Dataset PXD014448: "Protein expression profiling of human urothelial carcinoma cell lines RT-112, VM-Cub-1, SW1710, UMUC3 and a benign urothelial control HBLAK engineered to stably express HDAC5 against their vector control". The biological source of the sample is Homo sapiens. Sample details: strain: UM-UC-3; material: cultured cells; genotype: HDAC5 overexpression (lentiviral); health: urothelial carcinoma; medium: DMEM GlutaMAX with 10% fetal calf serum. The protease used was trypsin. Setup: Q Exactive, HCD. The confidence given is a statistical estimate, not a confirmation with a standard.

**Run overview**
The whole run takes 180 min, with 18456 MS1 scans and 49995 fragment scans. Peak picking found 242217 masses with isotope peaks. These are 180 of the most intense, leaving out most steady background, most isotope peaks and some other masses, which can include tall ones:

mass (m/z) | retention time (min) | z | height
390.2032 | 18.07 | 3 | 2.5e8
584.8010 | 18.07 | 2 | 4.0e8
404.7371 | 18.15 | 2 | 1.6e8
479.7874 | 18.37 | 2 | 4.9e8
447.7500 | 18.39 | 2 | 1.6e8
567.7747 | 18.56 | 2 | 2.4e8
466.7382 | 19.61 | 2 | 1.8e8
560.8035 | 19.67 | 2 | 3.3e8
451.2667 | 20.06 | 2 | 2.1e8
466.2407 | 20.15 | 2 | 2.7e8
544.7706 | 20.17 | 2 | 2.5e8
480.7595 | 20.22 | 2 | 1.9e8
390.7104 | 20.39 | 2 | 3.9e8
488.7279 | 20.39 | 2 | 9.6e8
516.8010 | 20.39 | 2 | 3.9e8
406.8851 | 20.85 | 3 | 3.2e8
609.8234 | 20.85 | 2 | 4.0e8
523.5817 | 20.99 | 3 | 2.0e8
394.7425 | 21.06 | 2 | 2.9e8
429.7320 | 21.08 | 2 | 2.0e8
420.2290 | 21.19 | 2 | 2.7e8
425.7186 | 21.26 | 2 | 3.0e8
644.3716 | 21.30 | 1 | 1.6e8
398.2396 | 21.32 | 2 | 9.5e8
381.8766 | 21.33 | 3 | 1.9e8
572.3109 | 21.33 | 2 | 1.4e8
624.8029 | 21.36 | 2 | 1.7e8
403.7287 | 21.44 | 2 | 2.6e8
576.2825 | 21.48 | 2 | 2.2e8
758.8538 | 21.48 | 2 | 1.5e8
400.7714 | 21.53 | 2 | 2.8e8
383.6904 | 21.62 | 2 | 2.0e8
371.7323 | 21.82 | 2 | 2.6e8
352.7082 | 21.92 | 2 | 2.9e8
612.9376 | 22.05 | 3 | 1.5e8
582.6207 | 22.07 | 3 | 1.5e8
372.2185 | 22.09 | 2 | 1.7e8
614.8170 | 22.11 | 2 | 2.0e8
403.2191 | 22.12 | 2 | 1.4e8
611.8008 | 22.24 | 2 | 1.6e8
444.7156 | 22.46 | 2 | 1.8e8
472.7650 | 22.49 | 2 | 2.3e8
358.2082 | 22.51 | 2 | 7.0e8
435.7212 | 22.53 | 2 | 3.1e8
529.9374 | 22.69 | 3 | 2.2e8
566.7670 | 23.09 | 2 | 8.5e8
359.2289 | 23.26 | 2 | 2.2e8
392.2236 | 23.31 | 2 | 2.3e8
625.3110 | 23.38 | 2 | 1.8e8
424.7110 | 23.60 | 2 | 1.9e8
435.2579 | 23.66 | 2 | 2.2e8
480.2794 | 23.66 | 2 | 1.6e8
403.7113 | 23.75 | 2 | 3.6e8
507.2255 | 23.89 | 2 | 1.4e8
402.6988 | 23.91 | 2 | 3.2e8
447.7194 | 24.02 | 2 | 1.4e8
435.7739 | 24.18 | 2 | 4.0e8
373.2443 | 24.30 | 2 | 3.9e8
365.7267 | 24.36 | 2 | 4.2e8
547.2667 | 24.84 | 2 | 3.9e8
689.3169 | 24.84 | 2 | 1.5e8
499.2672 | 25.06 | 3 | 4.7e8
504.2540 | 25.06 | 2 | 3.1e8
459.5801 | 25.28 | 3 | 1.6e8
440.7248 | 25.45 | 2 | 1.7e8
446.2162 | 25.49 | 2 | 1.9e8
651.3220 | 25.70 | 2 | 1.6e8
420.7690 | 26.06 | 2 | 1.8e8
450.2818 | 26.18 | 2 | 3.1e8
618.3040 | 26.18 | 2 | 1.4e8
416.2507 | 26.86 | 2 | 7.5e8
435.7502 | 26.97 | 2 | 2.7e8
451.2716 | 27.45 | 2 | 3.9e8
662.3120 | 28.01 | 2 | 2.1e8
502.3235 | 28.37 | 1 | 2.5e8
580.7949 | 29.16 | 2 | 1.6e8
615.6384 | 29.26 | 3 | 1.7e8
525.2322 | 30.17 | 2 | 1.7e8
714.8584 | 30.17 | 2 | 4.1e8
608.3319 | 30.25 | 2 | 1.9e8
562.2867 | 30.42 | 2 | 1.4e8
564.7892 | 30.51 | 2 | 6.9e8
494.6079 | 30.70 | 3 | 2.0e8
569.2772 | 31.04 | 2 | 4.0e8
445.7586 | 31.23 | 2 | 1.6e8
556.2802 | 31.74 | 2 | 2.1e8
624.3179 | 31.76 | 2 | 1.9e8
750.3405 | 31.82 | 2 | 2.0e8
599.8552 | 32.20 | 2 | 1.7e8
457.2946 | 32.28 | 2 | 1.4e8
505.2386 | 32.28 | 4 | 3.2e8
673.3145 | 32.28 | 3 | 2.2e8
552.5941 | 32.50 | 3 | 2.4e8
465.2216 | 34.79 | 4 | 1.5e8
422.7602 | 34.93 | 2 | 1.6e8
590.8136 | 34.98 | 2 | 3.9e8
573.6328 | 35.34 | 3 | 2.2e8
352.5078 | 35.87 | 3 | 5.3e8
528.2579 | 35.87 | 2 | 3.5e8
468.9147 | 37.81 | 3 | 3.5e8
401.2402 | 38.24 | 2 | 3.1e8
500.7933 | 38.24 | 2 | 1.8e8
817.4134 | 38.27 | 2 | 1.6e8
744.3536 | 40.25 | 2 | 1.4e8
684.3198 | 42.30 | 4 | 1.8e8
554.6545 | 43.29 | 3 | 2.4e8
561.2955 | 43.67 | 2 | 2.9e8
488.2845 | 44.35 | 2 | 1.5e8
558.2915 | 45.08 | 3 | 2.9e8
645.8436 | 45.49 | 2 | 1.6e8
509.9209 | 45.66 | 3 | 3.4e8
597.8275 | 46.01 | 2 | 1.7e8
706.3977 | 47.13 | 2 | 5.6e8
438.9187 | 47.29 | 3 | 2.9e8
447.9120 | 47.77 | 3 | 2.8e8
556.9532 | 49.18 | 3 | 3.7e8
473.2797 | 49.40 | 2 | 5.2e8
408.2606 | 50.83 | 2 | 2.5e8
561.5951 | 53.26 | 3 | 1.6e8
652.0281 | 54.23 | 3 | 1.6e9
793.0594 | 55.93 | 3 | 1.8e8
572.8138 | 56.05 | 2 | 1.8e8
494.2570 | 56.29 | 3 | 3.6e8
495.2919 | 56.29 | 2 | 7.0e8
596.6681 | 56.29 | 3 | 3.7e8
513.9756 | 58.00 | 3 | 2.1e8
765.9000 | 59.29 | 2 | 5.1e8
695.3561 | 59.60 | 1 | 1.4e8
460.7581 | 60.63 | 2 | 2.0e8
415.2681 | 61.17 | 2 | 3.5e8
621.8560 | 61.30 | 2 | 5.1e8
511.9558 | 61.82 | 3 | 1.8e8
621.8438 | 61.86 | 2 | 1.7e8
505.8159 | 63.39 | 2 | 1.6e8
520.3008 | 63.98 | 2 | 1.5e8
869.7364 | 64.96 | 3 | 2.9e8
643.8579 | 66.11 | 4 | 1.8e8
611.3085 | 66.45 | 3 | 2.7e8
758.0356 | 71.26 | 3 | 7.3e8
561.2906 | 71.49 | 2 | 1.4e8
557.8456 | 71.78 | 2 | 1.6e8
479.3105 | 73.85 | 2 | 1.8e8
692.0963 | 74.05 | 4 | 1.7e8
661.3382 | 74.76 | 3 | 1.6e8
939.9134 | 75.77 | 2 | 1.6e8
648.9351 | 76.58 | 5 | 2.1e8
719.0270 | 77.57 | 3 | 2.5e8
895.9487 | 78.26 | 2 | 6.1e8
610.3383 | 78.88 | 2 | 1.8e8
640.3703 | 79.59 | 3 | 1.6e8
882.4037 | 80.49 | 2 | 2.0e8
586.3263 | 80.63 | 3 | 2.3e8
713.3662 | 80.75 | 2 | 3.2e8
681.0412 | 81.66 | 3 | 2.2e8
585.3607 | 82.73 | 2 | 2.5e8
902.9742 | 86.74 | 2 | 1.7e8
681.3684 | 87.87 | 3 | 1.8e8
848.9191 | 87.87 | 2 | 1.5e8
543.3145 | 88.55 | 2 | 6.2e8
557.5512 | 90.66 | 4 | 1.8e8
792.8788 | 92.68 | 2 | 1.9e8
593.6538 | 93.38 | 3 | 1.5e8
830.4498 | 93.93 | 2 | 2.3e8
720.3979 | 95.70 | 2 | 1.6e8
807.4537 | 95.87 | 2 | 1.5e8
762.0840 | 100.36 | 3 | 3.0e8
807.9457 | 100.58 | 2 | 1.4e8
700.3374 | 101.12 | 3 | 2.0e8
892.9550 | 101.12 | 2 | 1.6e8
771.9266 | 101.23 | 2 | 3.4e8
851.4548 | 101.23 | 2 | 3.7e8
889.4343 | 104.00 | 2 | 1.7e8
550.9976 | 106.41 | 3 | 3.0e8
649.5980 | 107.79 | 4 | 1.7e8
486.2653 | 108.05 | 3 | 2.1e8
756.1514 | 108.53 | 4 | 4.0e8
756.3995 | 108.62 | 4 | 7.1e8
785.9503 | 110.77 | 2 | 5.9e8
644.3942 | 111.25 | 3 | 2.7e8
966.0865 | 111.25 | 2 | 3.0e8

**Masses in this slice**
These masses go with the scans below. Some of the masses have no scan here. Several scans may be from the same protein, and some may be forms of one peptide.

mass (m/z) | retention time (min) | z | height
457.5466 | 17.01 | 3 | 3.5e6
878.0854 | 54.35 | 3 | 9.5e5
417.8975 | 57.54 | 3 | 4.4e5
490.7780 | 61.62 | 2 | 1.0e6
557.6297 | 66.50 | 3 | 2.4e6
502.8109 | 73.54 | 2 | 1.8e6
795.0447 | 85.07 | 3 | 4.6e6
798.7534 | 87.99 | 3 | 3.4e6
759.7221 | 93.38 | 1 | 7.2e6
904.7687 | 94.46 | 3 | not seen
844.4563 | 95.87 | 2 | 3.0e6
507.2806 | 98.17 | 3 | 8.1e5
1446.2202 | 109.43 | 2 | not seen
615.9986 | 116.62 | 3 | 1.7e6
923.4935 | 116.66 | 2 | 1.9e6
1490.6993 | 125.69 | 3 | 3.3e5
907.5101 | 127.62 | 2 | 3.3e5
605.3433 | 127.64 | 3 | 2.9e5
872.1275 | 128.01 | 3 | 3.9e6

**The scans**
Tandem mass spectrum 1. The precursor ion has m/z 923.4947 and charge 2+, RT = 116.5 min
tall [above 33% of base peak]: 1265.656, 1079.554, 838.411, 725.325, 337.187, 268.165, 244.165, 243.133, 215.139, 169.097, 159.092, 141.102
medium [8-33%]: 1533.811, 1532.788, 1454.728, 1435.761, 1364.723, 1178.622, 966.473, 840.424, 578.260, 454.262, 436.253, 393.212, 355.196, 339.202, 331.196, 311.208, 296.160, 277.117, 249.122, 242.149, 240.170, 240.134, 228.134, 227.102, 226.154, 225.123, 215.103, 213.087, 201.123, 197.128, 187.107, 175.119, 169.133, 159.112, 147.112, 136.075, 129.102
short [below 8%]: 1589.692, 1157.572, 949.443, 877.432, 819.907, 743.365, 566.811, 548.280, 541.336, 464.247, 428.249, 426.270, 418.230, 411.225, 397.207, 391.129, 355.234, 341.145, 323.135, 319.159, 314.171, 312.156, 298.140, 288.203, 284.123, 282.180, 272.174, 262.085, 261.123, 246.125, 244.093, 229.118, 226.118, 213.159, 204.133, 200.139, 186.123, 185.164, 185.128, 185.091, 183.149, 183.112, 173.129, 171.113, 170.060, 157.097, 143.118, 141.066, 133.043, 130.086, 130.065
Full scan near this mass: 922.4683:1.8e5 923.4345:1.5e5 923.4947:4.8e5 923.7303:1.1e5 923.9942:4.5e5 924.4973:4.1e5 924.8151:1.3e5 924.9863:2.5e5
Annotated peaks:
129.102  y1-H2O
130.086  y1-NH3
133.043  immonium C(cam)
147.112  y1
215.139  a2
225.123  b2-H2O
226.154  y2-H2O
240.134  int APA
243.133  b2
244.165  y2
268.165  int PAV
282.180  int LAP
296.160  b3-H2O
314.171  b3
331.196  y3
339.202  int APAV
355.196  int PAVS
355.234  int LQL
393.212  b4-H2O
411.225  b4
418.230  y4
428.249  int SVLQ
454.262  int PAVSV
464.247  b5-H2O
578.260  y5
725.325  y6
838.411  y7
949.443  y8-NH3
966.473  y8
1079.554  y9
1178.622  y10
1265.656  y11
1364.723  y12
1435.761  y13
Sequence: ELAPAVSVLQLFC(cam)SSPK
ID confidence: 99%

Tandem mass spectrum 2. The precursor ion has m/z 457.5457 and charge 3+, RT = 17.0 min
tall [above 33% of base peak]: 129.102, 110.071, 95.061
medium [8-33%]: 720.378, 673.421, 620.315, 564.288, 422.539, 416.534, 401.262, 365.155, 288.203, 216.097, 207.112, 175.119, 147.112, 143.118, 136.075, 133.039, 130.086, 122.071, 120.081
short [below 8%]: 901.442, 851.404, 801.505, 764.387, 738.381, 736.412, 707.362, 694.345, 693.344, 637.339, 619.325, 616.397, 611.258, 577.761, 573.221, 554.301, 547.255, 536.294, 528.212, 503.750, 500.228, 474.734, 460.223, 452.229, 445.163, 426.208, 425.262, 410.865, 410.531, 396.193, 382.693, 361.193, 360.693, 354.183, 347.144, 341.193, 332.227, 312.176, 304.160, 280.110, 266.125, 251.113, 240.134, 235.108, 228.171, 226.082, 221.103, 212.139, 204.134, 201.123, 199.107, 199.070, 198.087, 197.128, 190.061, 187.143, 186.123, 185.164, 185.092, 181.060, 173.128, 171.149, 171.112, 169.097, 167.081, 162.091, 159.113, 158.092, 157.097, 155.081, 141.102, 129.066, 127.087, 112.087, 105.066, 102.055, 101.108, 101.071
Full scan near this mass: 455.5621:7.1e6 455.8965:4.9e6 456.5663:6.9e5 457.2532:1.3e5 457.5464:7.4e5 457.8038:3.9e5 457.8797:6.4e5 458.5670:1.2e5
Annotated peaks:
101.071  a1
110.071  immonium H
112.087  immonium R-NH3
158.092  y1-NH3
175.119  y1
198.087  b2-H2O
199.070  b2-NH3
216.097  b2
382.693  y8^2
426.208  y9^2
577.761  y12^2
764.387  y8
851.404  y9
Sequence: QSSTDSSGGHPGPR picked at isotope +1
ID confidence: 40%

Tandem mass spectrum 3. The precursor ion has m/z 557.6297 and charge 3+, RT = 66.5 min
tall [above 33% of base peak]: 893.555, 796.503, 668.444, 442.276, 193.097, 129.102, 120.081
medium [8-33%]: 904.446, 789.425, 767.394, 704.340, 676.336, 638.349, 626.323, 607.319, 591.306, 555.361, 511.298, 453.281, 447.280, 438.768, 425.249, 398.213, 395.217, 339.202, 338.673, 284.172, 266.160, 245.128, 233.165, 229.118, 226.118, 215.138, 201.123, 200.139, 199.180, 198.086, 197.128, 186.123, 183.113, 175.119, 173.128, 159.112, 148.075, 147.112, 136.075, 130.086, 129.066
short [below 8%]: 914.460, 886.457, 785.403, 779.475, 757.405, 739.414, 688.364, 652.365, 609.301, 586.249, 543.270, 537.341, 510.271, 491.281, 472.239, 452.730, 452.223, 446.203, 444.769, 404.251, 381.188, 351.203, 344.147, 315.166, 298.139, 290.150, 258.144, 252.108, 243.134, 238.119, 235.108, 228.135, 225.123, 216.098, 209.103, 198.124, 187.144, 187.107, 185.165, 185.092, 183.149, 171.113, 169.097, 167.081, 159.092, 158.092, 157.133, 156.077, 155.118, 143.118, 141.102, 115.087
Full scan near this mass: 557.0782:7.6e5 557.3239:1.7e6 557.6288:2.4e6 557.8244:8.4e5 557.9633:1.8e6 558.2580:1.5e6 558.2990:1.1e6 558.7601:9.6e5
Annotated peaks:
120.081  immonium F
129.102  y1-H2O
130.086  y1-NH3
147.112  y1
215.138  a2
225.123  b2-H2O
243.134  b2
266.160  y2-H2O
284.172  y2
344.147  int LDD
381.188  y3-NH3
398.213  y3
472.239  int KLDD
511.298  y4
537.341  b5-H2O
609.301  y5-NH3
626.323  y5
652.365  b6-H2O
739.414  y6
757.405  a7
767.394  b7-H2O
785.403  b7
914.460  b8-H2O
Sequence: EIAKLDDFLDLNHK
ID confidence: 99%

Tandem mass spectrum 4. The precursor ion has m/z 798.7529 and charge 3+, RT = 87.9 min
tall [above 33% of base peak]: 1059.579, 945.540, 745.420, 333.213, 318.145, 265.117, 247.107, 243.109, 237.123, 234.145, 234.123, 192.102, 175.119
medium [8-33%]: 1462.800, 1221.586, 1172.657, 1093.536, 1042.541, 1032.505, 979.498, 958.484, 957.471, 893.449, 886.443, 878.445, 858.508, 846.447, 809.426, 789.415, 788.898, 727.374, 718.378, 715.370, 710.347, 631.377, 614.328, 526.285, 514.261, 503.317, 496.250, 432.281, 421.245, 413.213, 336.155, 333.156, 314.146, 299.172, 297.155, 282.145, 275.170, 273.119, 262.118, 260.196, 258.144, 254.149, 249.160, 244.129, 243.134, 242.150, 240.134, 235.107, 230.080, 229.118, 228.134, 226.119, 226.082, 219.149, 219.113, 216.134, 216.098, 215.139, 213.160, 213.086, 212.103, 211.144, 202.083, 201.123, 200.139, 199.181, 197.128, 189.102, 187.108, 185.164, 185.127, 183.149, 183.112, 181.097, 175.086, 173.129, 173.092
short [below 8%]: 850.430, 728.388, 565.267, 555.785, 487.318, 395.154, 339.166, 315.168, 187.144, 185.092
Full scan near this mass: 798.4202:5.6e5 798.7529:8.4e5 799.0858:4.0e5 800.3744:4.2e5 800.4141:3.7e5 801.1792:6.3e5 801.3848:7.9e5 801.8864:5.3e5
Annotated peaks:
173.092  int TA
173.129  int SL-CO
183.112  int SL-H2O
185.127  int AL
187.108  int VS
200.139  int LN-CO
201.123  int SL
202.083  int NS
216.098  int TN
216.134  y2-H2O
228.134  int LN
229.118  int LD
234.145  y2
237.123  a2
242.150  int QL
243.109  int NQ
244.129  int DK
247.107  b2-H2O
265.117  b2
297.155  int LNS-H2O
299.172  int QAV
314.146  int NQA
315.168  int LNS
318.145  b3-H2O
333.213  y3
336.155  b3
413.213  int NQAV
421.245  y8-NH3^2
432.281  y4
503.317  y5
631.377  y6
728.388  y7-NH3
745.420  y7
858.508  y8
878.445  b7
945.540  y9
979.498  b8
1042.541  y10-NH3
1059.579  y10
1093.536  b9
1172.657  y11
1221.586  b10
Sequence: YTALDKWTNQLNSLNQAVVSK picked at isotope +1
ID confidence: 90%

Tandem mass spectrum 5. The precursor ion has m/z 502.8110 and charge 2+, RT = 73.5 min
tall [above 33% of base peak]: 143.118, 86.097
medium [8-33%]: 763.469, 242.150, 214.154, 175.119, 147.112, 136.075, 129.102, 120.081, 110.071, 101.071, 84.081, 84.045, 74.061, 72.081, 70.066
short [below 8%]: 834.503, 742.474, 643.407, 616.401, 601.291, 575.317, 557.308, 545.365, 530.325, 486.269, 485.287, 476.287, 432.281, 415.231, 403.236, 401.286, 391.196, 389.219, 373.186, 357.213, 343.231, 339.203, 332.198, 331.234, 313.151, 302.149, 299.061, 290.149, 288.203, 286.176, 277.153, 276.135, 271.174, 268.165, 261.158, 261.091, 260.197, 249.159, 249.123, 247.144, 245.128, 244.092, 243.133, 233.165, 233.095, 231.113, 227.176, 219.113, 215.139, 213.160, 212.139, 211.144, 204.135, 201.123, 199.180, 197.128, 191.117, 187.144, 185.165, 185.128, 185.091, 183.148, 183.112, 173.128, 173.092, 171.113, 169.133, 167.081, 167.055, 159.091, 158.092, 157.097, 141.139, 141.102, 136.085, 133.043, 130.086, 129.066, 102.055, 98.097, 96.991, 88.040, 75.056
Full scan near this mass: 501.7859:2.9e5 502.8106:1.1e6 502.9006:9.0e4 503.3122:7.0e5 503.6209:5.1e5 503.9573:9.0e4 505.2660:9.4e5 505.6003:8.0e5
Annotated peaks:
74.061  a1
84.045  immonium E-H2O
86.097  immonium L/I
102.055  immonium E
120.081  immonium F
158.092  y1-NH3
175.119  y1
187.144  a2
197.128  b2-H2O
215.139  b2
271.174  y2-NH3
288.203  y2
401.286  y3
530.325  y4
643.407  y5
Sequence: TLFLELIR
ID confidence: 55%
Other possibilities: TLIEFLLR (40%)
More than one peptide fits the precursor and some of the fragments.

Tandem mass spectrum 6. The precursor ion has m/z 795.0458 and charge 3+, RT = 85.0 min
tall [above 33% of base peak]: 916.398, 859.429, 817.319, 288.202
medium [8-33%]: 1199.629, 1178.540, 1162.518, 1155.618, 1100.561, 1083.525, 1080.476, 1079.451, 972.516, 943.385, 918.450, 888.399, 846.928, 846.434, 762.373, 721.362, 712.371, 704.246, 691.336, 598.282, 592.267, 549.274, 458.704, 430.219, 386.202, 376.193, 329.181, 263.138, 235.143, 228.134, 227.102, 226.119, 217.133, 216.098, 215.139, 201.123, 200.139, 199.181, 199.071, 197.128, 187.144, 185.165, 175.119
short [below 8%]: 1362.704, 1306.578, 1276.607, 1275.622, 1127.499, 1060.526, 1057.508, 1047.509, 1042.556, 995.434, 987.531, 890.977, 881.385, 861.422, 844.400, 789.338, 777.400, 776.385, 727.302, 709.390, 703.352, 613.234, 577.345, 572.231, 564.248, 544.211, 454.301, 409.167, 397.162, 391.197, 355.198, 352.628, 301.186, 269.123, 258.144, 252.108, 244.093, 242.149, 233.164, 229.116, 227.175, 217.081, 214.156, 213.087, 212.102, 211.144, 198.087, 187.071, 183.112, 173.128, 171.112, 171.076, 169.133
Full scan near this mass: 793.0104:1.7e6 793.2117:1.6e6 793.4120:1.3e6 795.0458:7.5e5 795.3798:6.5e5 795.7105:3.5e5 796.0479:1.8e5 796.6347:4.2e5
Annotated peaks:
175.119  y1
376.193  y3
549.274  b5
592.267  y5
691.336  y6
703.352  b7-H2O
721.362  b7
881.385  b8
995.434  b9
1047.509  y9
1275.622  y11
Sequence: (cam)-HPSAVTAC(cam)NLDLENLVTDSNR
ID confidence: 30%
Other possibilities: H(cam)PSAVTAC(cam)NLDLENLVTDSNR (5%)
Too few site-determining ions to place the modification firmly.

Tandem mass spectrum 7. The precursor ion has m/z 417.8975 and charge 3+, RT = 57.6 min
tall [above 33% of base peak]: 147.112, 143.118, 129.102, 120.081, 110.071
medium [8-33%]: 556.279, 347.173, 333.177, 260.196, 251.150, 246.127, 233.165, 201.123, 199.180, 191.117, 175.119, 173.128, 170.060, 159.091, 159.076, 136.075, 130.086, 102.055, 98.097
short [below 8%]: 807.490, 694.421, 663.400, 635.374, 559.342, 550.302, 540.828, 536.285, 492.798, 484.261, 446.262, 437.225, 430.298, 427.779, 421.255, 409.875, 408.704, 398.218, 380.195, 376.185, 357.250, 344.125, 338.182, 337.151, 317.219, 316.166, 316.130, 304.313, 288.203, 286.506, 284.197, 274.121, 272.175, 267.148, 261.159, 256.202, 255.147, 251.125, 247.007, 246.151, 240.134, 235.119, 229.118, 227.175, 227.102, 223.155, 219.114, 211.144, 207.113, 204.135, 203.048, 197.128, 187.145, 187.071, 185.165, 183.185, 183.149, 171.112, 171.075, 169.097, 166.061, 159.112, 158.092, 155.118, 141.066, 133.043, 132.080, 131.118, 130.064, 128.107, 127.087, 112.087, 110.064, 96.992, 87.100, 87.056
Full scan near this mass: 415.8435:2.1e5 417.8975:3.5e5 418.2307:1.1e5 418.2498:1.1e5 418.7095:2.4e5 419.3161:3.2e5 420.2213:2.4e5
Annotated peaks:
102.055  immonium E
129.102  y1-H2O
130.086  y1-NH3
136.075  immonium Y
147.112  y1
159.112  y3^2
260.196  y2
317.219  y3
446.262  y4
559.342  y5
Sequence: TYVESILEGIK
ID confidence: 90%

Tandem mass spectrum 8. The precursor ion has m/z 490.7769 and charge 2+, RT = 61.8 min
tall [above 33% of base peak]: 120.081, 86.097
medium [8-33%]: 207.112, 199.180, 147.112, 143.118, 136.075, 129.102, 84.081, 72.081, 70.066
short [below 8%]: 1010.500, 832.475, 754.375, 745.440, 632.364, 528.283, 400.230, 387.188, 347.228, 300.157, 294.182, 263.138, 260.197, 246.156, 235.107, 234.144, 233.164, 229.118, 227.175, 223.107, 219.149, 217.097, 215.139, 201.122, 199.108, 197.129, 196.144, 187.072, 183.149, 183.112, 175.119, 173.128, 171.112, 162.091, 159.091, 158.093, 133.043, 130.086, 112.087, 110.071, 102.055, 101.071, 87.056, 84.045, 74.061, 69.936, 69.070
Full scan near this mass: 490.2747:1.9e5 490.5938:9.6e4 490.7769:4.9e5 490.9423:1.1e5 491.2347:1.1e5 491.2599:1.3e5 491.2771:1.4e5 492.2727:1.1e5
Annotated peaks:
72.081  immonium V
84.081  immonium K-NH3
86.097  immonium L/I
120.081  immonium F
129.102  y1-H2O
130.086  y1-NH3
143.118  int AV-CO
147.112  y1
171.112  int AV
173.128  int SL-CO
183.112  int SL-H2O
187.072  int DA
201.122  int SL
207.112  a2
215.139  y4-NH3^2
217.097  b2-H2O
229.118  int LD
235.107  b2
260.197  y2
300.157  int LDA
347.228  y3
387.188  int SLDA
632.364  y6
745.440  y7
832.475  y8
Sequence: FSLDAVSLK picked at isotope +1
ID confidence: 85%
Other possibilities: ILPESFFK (10%)
More than one peptide fits the precursor and some of the fragments.

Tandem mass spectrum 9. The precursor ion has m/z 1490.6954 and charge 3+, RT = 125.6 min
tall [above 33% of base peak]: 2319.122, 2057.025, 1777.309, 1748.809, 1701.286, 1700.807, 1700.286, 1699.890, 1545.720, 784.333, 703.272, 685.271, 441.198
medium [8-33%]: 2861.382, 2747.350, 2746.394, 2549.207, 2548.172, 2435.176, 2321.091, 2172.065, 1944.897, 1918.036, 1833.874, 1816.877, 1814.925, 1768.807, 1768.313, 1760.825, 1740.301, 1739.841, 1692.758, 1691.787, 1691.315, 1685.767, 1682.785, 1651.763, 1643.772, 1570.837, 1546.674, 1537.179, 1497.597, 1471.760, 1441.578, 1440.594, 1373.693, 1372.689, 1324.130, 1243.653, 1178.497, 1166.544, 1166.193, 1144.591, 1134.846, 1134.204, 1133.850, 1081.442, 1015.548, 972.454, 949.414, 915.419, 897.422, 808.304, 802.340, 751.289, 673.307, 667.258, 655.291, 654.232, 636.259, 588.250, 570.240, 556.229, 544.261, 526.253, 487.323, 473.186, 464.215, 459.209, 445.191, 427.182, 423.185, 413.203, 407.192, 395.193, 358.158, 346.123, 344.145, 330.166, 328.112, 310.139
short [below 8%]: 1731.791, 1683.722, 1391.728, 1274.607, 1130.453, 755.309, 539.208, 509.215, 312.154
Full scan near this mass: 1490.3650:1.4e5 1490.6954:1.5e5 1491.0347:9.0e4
Annotated peaks:
310.139  int PPD
312.154  int ESL-H2O
328.112  b3-H2O
330.166  int ESL
344.145  int EDV
346.123  b3
358.158  int LED
407.192  int PPPD
441.198  b4-H2O
445.191  int SLED
459.209  b4
473.186  int DIED
487.323  y4
539.208  int PPDND
570.240  b5-H2O
588.250  b5
636.259  int PPPDND
654.232  int PPDNDD
685.271  b6-H2O
703.272  b6
784.333  b7-H2O
802.340  b7
897.422  b8-H2O
915.419  b8
972.454  b9
1015.548  y8
1144.591  y9
1166.544  b11
1243.653  y10
1274.607  y21^2
1324.130  y22^2
1372.689  y11
1373.693  y23^2
1471.760  y12
1545.720  y26^2
1570.837  y13
1651.763  y28^2
1691.315  y29-H2O^2
1691.787  y29-NH3^2
1699.890  y14
1700.286  y29^2
1739.841  y30-H2O^2
1740.301  y30-NH3^2
1748.809  y30^2
1768.313  y31-H2O^2
1768.807  y31-NH3^2
1777.309  y31^2
1814.925  y15
1833.874  y32^2
2057.025  y17
2172.065  y18
2319.122  y19
2548.172  y21
2746.394  y23
2861.382  y24
Sequence: EESLEDVLGPPPDNDDVVNDFDIEDEVVEVENREENLLK picked at isotope +2
ID confidence: 99%

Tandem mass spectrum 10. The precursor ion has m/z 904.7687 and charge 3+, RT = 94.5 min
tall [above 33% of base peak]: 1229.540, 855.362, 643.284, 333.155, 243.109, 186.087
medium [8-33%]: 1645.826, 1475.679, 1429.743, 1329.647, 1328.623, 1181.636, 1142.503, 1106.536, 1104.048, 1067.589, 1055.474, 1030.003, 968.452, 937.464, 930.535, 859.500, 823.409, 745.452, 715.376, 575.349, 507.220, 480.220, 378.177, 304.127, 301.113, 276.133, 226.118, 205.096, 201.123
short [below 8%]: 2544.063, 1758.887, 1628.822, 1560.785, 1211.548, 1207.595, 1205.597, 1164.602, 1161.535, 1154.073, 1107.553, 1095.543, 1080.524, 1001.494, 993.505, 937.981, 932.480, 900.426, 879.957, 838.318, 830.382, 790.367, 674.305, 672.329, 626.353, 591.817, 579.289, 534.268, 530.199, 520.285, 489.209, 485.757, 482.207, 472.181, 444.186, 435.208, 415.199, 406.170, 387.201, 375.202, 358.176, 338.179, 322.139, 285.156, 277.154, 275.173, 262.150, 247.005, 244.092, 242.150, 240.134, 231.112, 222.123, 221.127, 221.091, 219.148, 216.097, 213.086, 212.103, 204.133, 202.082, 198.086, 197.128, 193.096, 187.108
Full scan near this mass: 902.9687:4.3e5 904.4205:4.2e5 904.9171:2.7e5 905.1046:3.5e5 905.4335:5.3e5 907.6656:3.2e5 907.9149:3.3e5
Annotated peaks:
186.087  b2
243.109  b3
262.150  y2
285.156  int NGL
301.113  int GQD
304.127  int GYT-H2O
322.139  int GYT
333.155  int FGQ
378.177  a4
406.170  b4
489.209  b5-H2O
507.220  b5
575.349  y5
715.376  y13^2
745.452  y7
823.409  y15^2
859.500  y8
879.957  y16^2
930.535  y9
937.464  y17^2
1001.494  y18^2
1030.003  y19^2
1067.589  y10
1154.073  y21^2
1164.602  y11-NH3
1181.636  y11
1429.743  y13
1628.822  y15-NH3
1645.826  y15
1758.887  y16
Sequence: (cam)-GAGYTFGQDISETFNHANGLTLVSR
ID confidence: 75%

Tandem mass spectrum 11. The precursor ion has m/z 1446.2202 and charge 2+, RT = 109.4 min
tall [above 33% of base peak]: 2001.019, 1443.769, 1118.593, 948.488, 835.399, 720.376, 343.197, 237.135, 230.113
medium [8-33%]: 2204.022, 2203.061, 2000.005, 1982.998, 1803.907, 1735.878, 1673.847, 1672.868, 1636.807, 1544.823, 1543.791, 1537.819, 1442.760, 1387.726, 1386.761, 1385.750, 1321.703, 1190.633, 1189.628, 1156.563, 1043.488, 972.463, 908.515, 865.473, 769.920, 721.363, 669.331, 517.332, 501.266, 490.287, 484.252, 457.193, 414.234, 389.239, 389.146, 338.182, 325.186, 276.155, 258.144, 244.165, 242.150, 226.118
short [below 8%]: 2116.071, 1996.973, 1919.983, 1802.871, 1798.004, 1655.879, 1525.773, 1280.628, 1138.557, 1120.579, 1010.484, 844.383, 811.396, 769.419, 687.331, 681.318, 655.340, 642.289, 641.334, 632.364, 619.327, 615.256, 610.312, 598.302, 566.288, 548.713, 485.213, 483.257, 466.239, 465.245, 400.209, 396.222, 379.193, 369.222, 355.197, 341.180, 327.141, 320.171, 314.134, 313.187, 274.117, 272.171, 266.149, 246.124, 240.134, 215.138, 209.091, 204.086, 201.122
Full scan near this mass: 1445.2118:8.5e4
Annotated peaks:
237.135  b2
258.144  y2-H2O
276.155  y2
313.187  int QAI
320.171  b3-H2O
338.182  b3
389.239  y3
517.332  y4
566.288  b5
632.364  y5
681.318  b6
721.363  b13^2
844.383  b7
908.515  y7
1043.488  b9
1118.593  y9-NH3
1138.557  b10-H2O
1156.563  b10
1321.703  y10
1636.807  y13
1735.878  y14
1919.983  y16
Sequence: VHTVEDYQAIVDAEWNILYDKLEK
ID confidence: 99%

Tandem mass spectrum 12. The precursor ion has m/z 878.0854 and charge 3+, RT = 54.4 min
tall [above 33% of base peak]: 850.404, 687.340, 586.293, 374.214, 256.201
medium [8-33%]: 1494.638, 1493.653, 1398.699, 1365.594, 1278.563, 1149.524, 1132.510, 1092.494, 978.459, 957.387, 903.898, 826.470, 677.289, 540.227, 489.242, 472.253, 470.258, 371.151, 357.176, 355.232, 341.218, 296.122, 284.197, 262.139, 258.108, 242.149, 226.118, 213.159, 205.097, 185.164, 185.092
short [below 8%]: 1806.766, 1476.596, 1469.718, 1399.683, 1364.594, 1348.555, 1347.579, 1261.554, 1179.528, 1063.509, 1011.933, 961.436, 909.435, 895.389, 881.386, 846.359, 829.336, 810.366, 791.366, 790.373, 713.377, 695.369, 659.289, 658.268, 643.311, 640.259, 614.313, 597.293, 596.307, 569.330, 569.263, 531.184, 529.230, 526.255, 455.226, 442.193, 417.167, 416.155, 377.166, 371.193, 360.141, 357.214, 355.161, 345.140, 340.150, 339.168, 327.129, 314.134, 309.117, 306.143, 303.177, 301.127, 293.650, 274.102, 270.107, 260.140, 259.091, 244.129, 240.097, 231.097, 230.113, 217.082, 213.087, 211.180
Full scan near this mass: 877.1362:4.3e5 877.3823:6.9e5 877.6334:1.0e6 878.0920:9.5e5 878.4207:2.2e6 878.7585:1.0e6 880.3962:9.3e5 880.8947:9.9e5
Annotated peaks:
185.092  int PS
185.164  a2
213.087  int PD
213.159  b2
217.082  int SE
226.118  int VSG-H2O
230.113  int QE-CO
240.097  int QE-H2O
242.149  int IQ
244.129  int VSG
258.108  int QE
274.102  int SEG
293.650  y5^2
296.122  int PSE-H2O
303.177  y2
314.134  int PSE
339.168  int QEV-H2O
341.218  b3
345.140  int SEGA
357.176  int QEV
357.214  int VSGL
371.193  int IQE
374.214  y3
442.193  int PSEGA
470.258  b4
489.242  y4
569.263  y5-NH3
569.330  b5
586.293  y5
687.340  y6
695.369  b7-H2O
713.377  b7
826.470  b8
846.359  y16-H2O^2
850.404  y7
895.389  y17-NH3^2
903.898  y17^2
961.436  y8-NH3
978.459  y8
1092.494  y9
1132.510  y10-NH3
1149.524  y10
1261.554  y11-NH3
1278.563  y11
1347.579  y12-H2O
1348.555  y12-NH3
1365.594  y12
1493.653  y14
1806.766  y17
Sequence: VIQEVSGLPSEGASEGNQYTPDAQR
ID confidence: 99%

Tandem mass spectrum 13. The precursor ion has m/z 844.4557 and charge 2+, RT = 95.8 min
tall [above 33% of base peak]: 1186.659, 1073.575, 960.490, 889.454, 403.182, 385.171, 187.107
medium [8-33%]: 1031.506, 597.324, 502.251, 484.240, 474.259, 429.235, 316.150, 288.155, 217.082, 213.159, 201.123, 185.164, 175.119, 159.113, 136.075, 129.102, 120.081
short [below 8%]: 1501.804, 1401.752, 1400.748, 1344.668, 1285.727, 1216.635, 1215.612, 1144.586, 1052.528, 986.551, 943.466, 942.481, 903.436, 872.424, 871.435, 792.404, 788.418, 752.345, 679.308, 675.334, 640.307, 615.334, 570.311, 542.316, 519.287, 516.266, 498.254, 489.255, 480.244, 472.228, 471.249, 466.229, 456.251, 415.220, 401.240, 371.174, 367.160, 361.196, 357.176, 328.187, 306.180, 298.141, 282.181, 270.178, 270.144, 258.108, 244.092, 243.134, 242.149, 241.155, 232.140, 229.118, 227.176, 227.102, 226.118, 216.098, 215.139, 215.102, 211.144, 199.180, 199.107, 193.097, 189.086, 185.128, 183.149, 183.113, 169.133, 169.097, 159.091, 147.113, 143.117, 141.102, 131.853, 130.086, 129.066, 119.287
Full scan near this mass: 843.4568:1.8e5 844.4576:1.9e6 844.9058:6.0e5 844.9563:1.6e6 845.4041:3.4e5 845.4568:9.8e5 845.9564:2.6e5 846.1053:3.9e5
Annotated peaks:
159.113  a2
169.097  b2-H2O
175.119  y1
183.113  int VT-H2O
183.149  int PL-CO
185.128  int IA
185.164  int VI-CO
187.107  b2
189.086  int TS
199.180  int II-CO
201.123  int VT
211.144  int PL
213.159  int VI
215.102  int DV
217.082  int TD
227.176  int II
232.140  y2
270.144  b3-H2O
282.181  int IAP
288.155  b3
298.141  int VTD-H2O
316.150  int VTD
328.187  int DVI
371.174  int PLC(cam)
385.171  b4-H2O
403.182  b4
415.220  int VTDV
429.235  int TDVI
484.240  b5-H2O
502.251  b5
519.287  y5
597.324  b6-H2O
615.334  b6
792.404  y7
872.424  y8-NH3
889.454  y8
942.481  y9-H2O
943.466  y9-NH3
960.490  y9
1073.575  y10
1186.659  y11
1285.727  y12
1400.748  y13
1401.752  y13 iso1
1501.804  y14
Sequence: SVTDVIIAPLC(cam)TSVGR
ID confidence: 99%

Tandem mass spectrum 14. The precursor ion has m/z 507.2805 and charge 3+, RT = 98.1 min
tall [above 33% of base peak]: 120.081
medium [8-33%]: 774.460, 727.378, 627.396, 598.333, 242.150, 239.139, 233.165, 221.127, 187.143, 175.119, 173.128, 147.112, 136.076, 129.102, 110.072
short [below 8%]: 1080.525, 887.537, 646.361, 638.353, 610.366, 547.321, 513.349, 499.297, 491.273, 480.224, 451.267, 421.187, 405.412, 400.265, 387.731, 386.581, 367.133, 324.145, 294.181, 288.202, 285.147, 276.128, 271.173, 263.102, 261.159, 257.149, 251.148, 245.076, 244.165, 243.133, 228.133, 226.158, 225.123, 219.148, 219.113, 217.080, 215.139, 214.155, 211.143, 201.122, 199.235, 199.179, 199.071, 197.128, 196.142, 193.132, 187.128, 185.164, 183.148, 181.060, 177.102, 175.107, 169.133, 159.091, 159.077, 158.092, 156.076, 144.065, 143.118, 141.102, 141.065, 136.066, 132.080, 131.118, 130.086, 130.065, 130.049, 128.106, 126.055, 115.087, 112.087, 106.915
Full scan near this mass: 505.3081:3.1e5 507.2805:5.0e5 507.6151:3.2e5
Annotated peaks:
112.087  immonium R-NH3
120.081  immonium F
129.102  y1-H2O
130.086  y1-NH3
147.112  y1
217.080  a2
244.165  y2
245.076  b2
387.731  y6^2
400.265  y3
513.349  y4
610.366  y5-NH3
627.396  y5
774.460  y6
887.537  y7
Sequence: EDFLQLFNLRPK
ID confidence: 99%

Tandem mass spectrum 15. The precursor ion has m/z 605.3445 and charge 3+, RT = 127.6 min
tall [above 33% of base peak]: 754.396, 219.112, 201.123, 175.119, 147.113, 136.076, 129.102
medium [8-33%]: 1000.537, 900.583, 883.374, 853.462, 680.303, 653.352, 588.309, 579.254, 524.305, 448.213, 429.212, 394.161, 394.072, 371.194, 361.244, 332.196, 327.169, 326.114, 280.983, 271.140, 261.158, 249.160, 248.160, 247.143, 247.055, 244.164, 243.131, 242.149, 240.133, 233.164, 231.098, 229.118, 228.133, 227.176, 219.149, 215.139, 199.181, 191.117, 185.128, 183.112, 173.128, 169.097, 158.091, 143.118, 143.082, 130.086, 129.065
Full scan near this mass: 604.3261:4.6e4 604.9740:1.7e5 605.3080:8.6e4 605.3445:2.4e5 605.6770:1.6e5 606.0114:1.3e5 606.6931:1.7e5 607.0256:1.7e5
Annotated peaks:
129.102  y1-H2O
130.086  y1-NH3
136.076  immonium Y
143.082  b2
147.113  y1
248.160  y2
271.140  b3
332.196  int FAL
361.244  y3
394.161  int TEY
524.305  y4
588.309  b6
653.352  y5
754.396  y6
853.462  y7
1000.537  y8
Sequence: AAQVFALLFVTEYLTK
ID confidence: 99%

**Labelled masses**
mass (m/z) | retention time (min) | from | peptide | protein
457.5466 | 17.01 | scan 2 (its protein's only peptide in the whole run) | QSSTDSSGGHPGPR picked at isotope +1 (only a guess) | WWTR1, if the peptide is right (rests on one peptide)
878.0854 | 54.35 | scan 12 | VIQEVSGLPSEGASEGNQYTPDAQR | AFAP1L2
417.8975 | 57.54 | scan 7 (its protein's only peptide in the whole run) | TYVESILEGIK | MAPDA (rests on one peptide)
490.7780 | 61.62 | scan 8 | FSLDAVSLK picked at isotope +1 | DYNC1LI1
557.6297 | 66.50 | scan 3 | EIAKLDDFLDLNHK | UBLCP1
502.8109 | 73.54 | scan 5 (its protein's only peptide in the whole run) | TLFLELIR (uncertain) | TOE1, if the peptide is right (rests on one peptide)
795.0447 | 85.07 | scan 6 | (cam)-HPSAVTAC(cam)NLDLENLVTDSNR (only a guess) | COPG1, if the peptide is right
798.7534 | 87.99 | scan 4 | YTALDKWTNQLNSLNQAVVSK picked at isotope +1 | COPS2
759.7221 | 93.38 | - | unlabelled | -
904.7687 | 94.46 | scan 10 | (cam)-GAGYTFGQDISETFNHANGLTLVSR (uncertain) | PPP2CA (or a close relative), if the peptide is right
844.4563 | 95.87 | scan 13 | SVTDVIIAPLC(cam)TSVGR | CAV2
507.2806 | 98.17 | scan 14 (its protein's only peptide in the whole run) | EDFLQLFNLRPK | ZNF217 (rests on one peptide)
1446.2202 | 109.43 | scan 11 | VHTVEDYQAIVDAEWNILYDKLEK | CCT7
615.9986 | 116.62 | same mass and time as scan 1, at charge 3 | ELAPAVSVLQLFC(cam)SSPK | COPG1 (or a close relative)
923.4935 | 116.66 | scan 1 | ELAPAVSVLQLFC(cam)SSPK | COPG1 (or a close relative)
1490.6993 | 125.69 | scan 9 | EESLEDVLGPPPDNDDVVNDFDIEDEVVEVENREENLLK picked at isotope +2 | UBLCP1
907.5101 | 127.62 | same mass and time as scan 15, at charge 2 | AAQVFALLFVTEYLTK | XPOT
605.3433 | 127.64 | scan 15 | AAQVFALLFVTEYLTK | XPOT
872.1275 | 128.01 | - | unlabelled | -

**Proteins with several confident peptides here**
- Scans 3 and 9: 2 peptides of Ubiquitin-like domain-containing CTD phosphatase 1 (UBLCP1, Q8WVY7). These scans cover residues 79-117 and 293-306 of its 318 residues.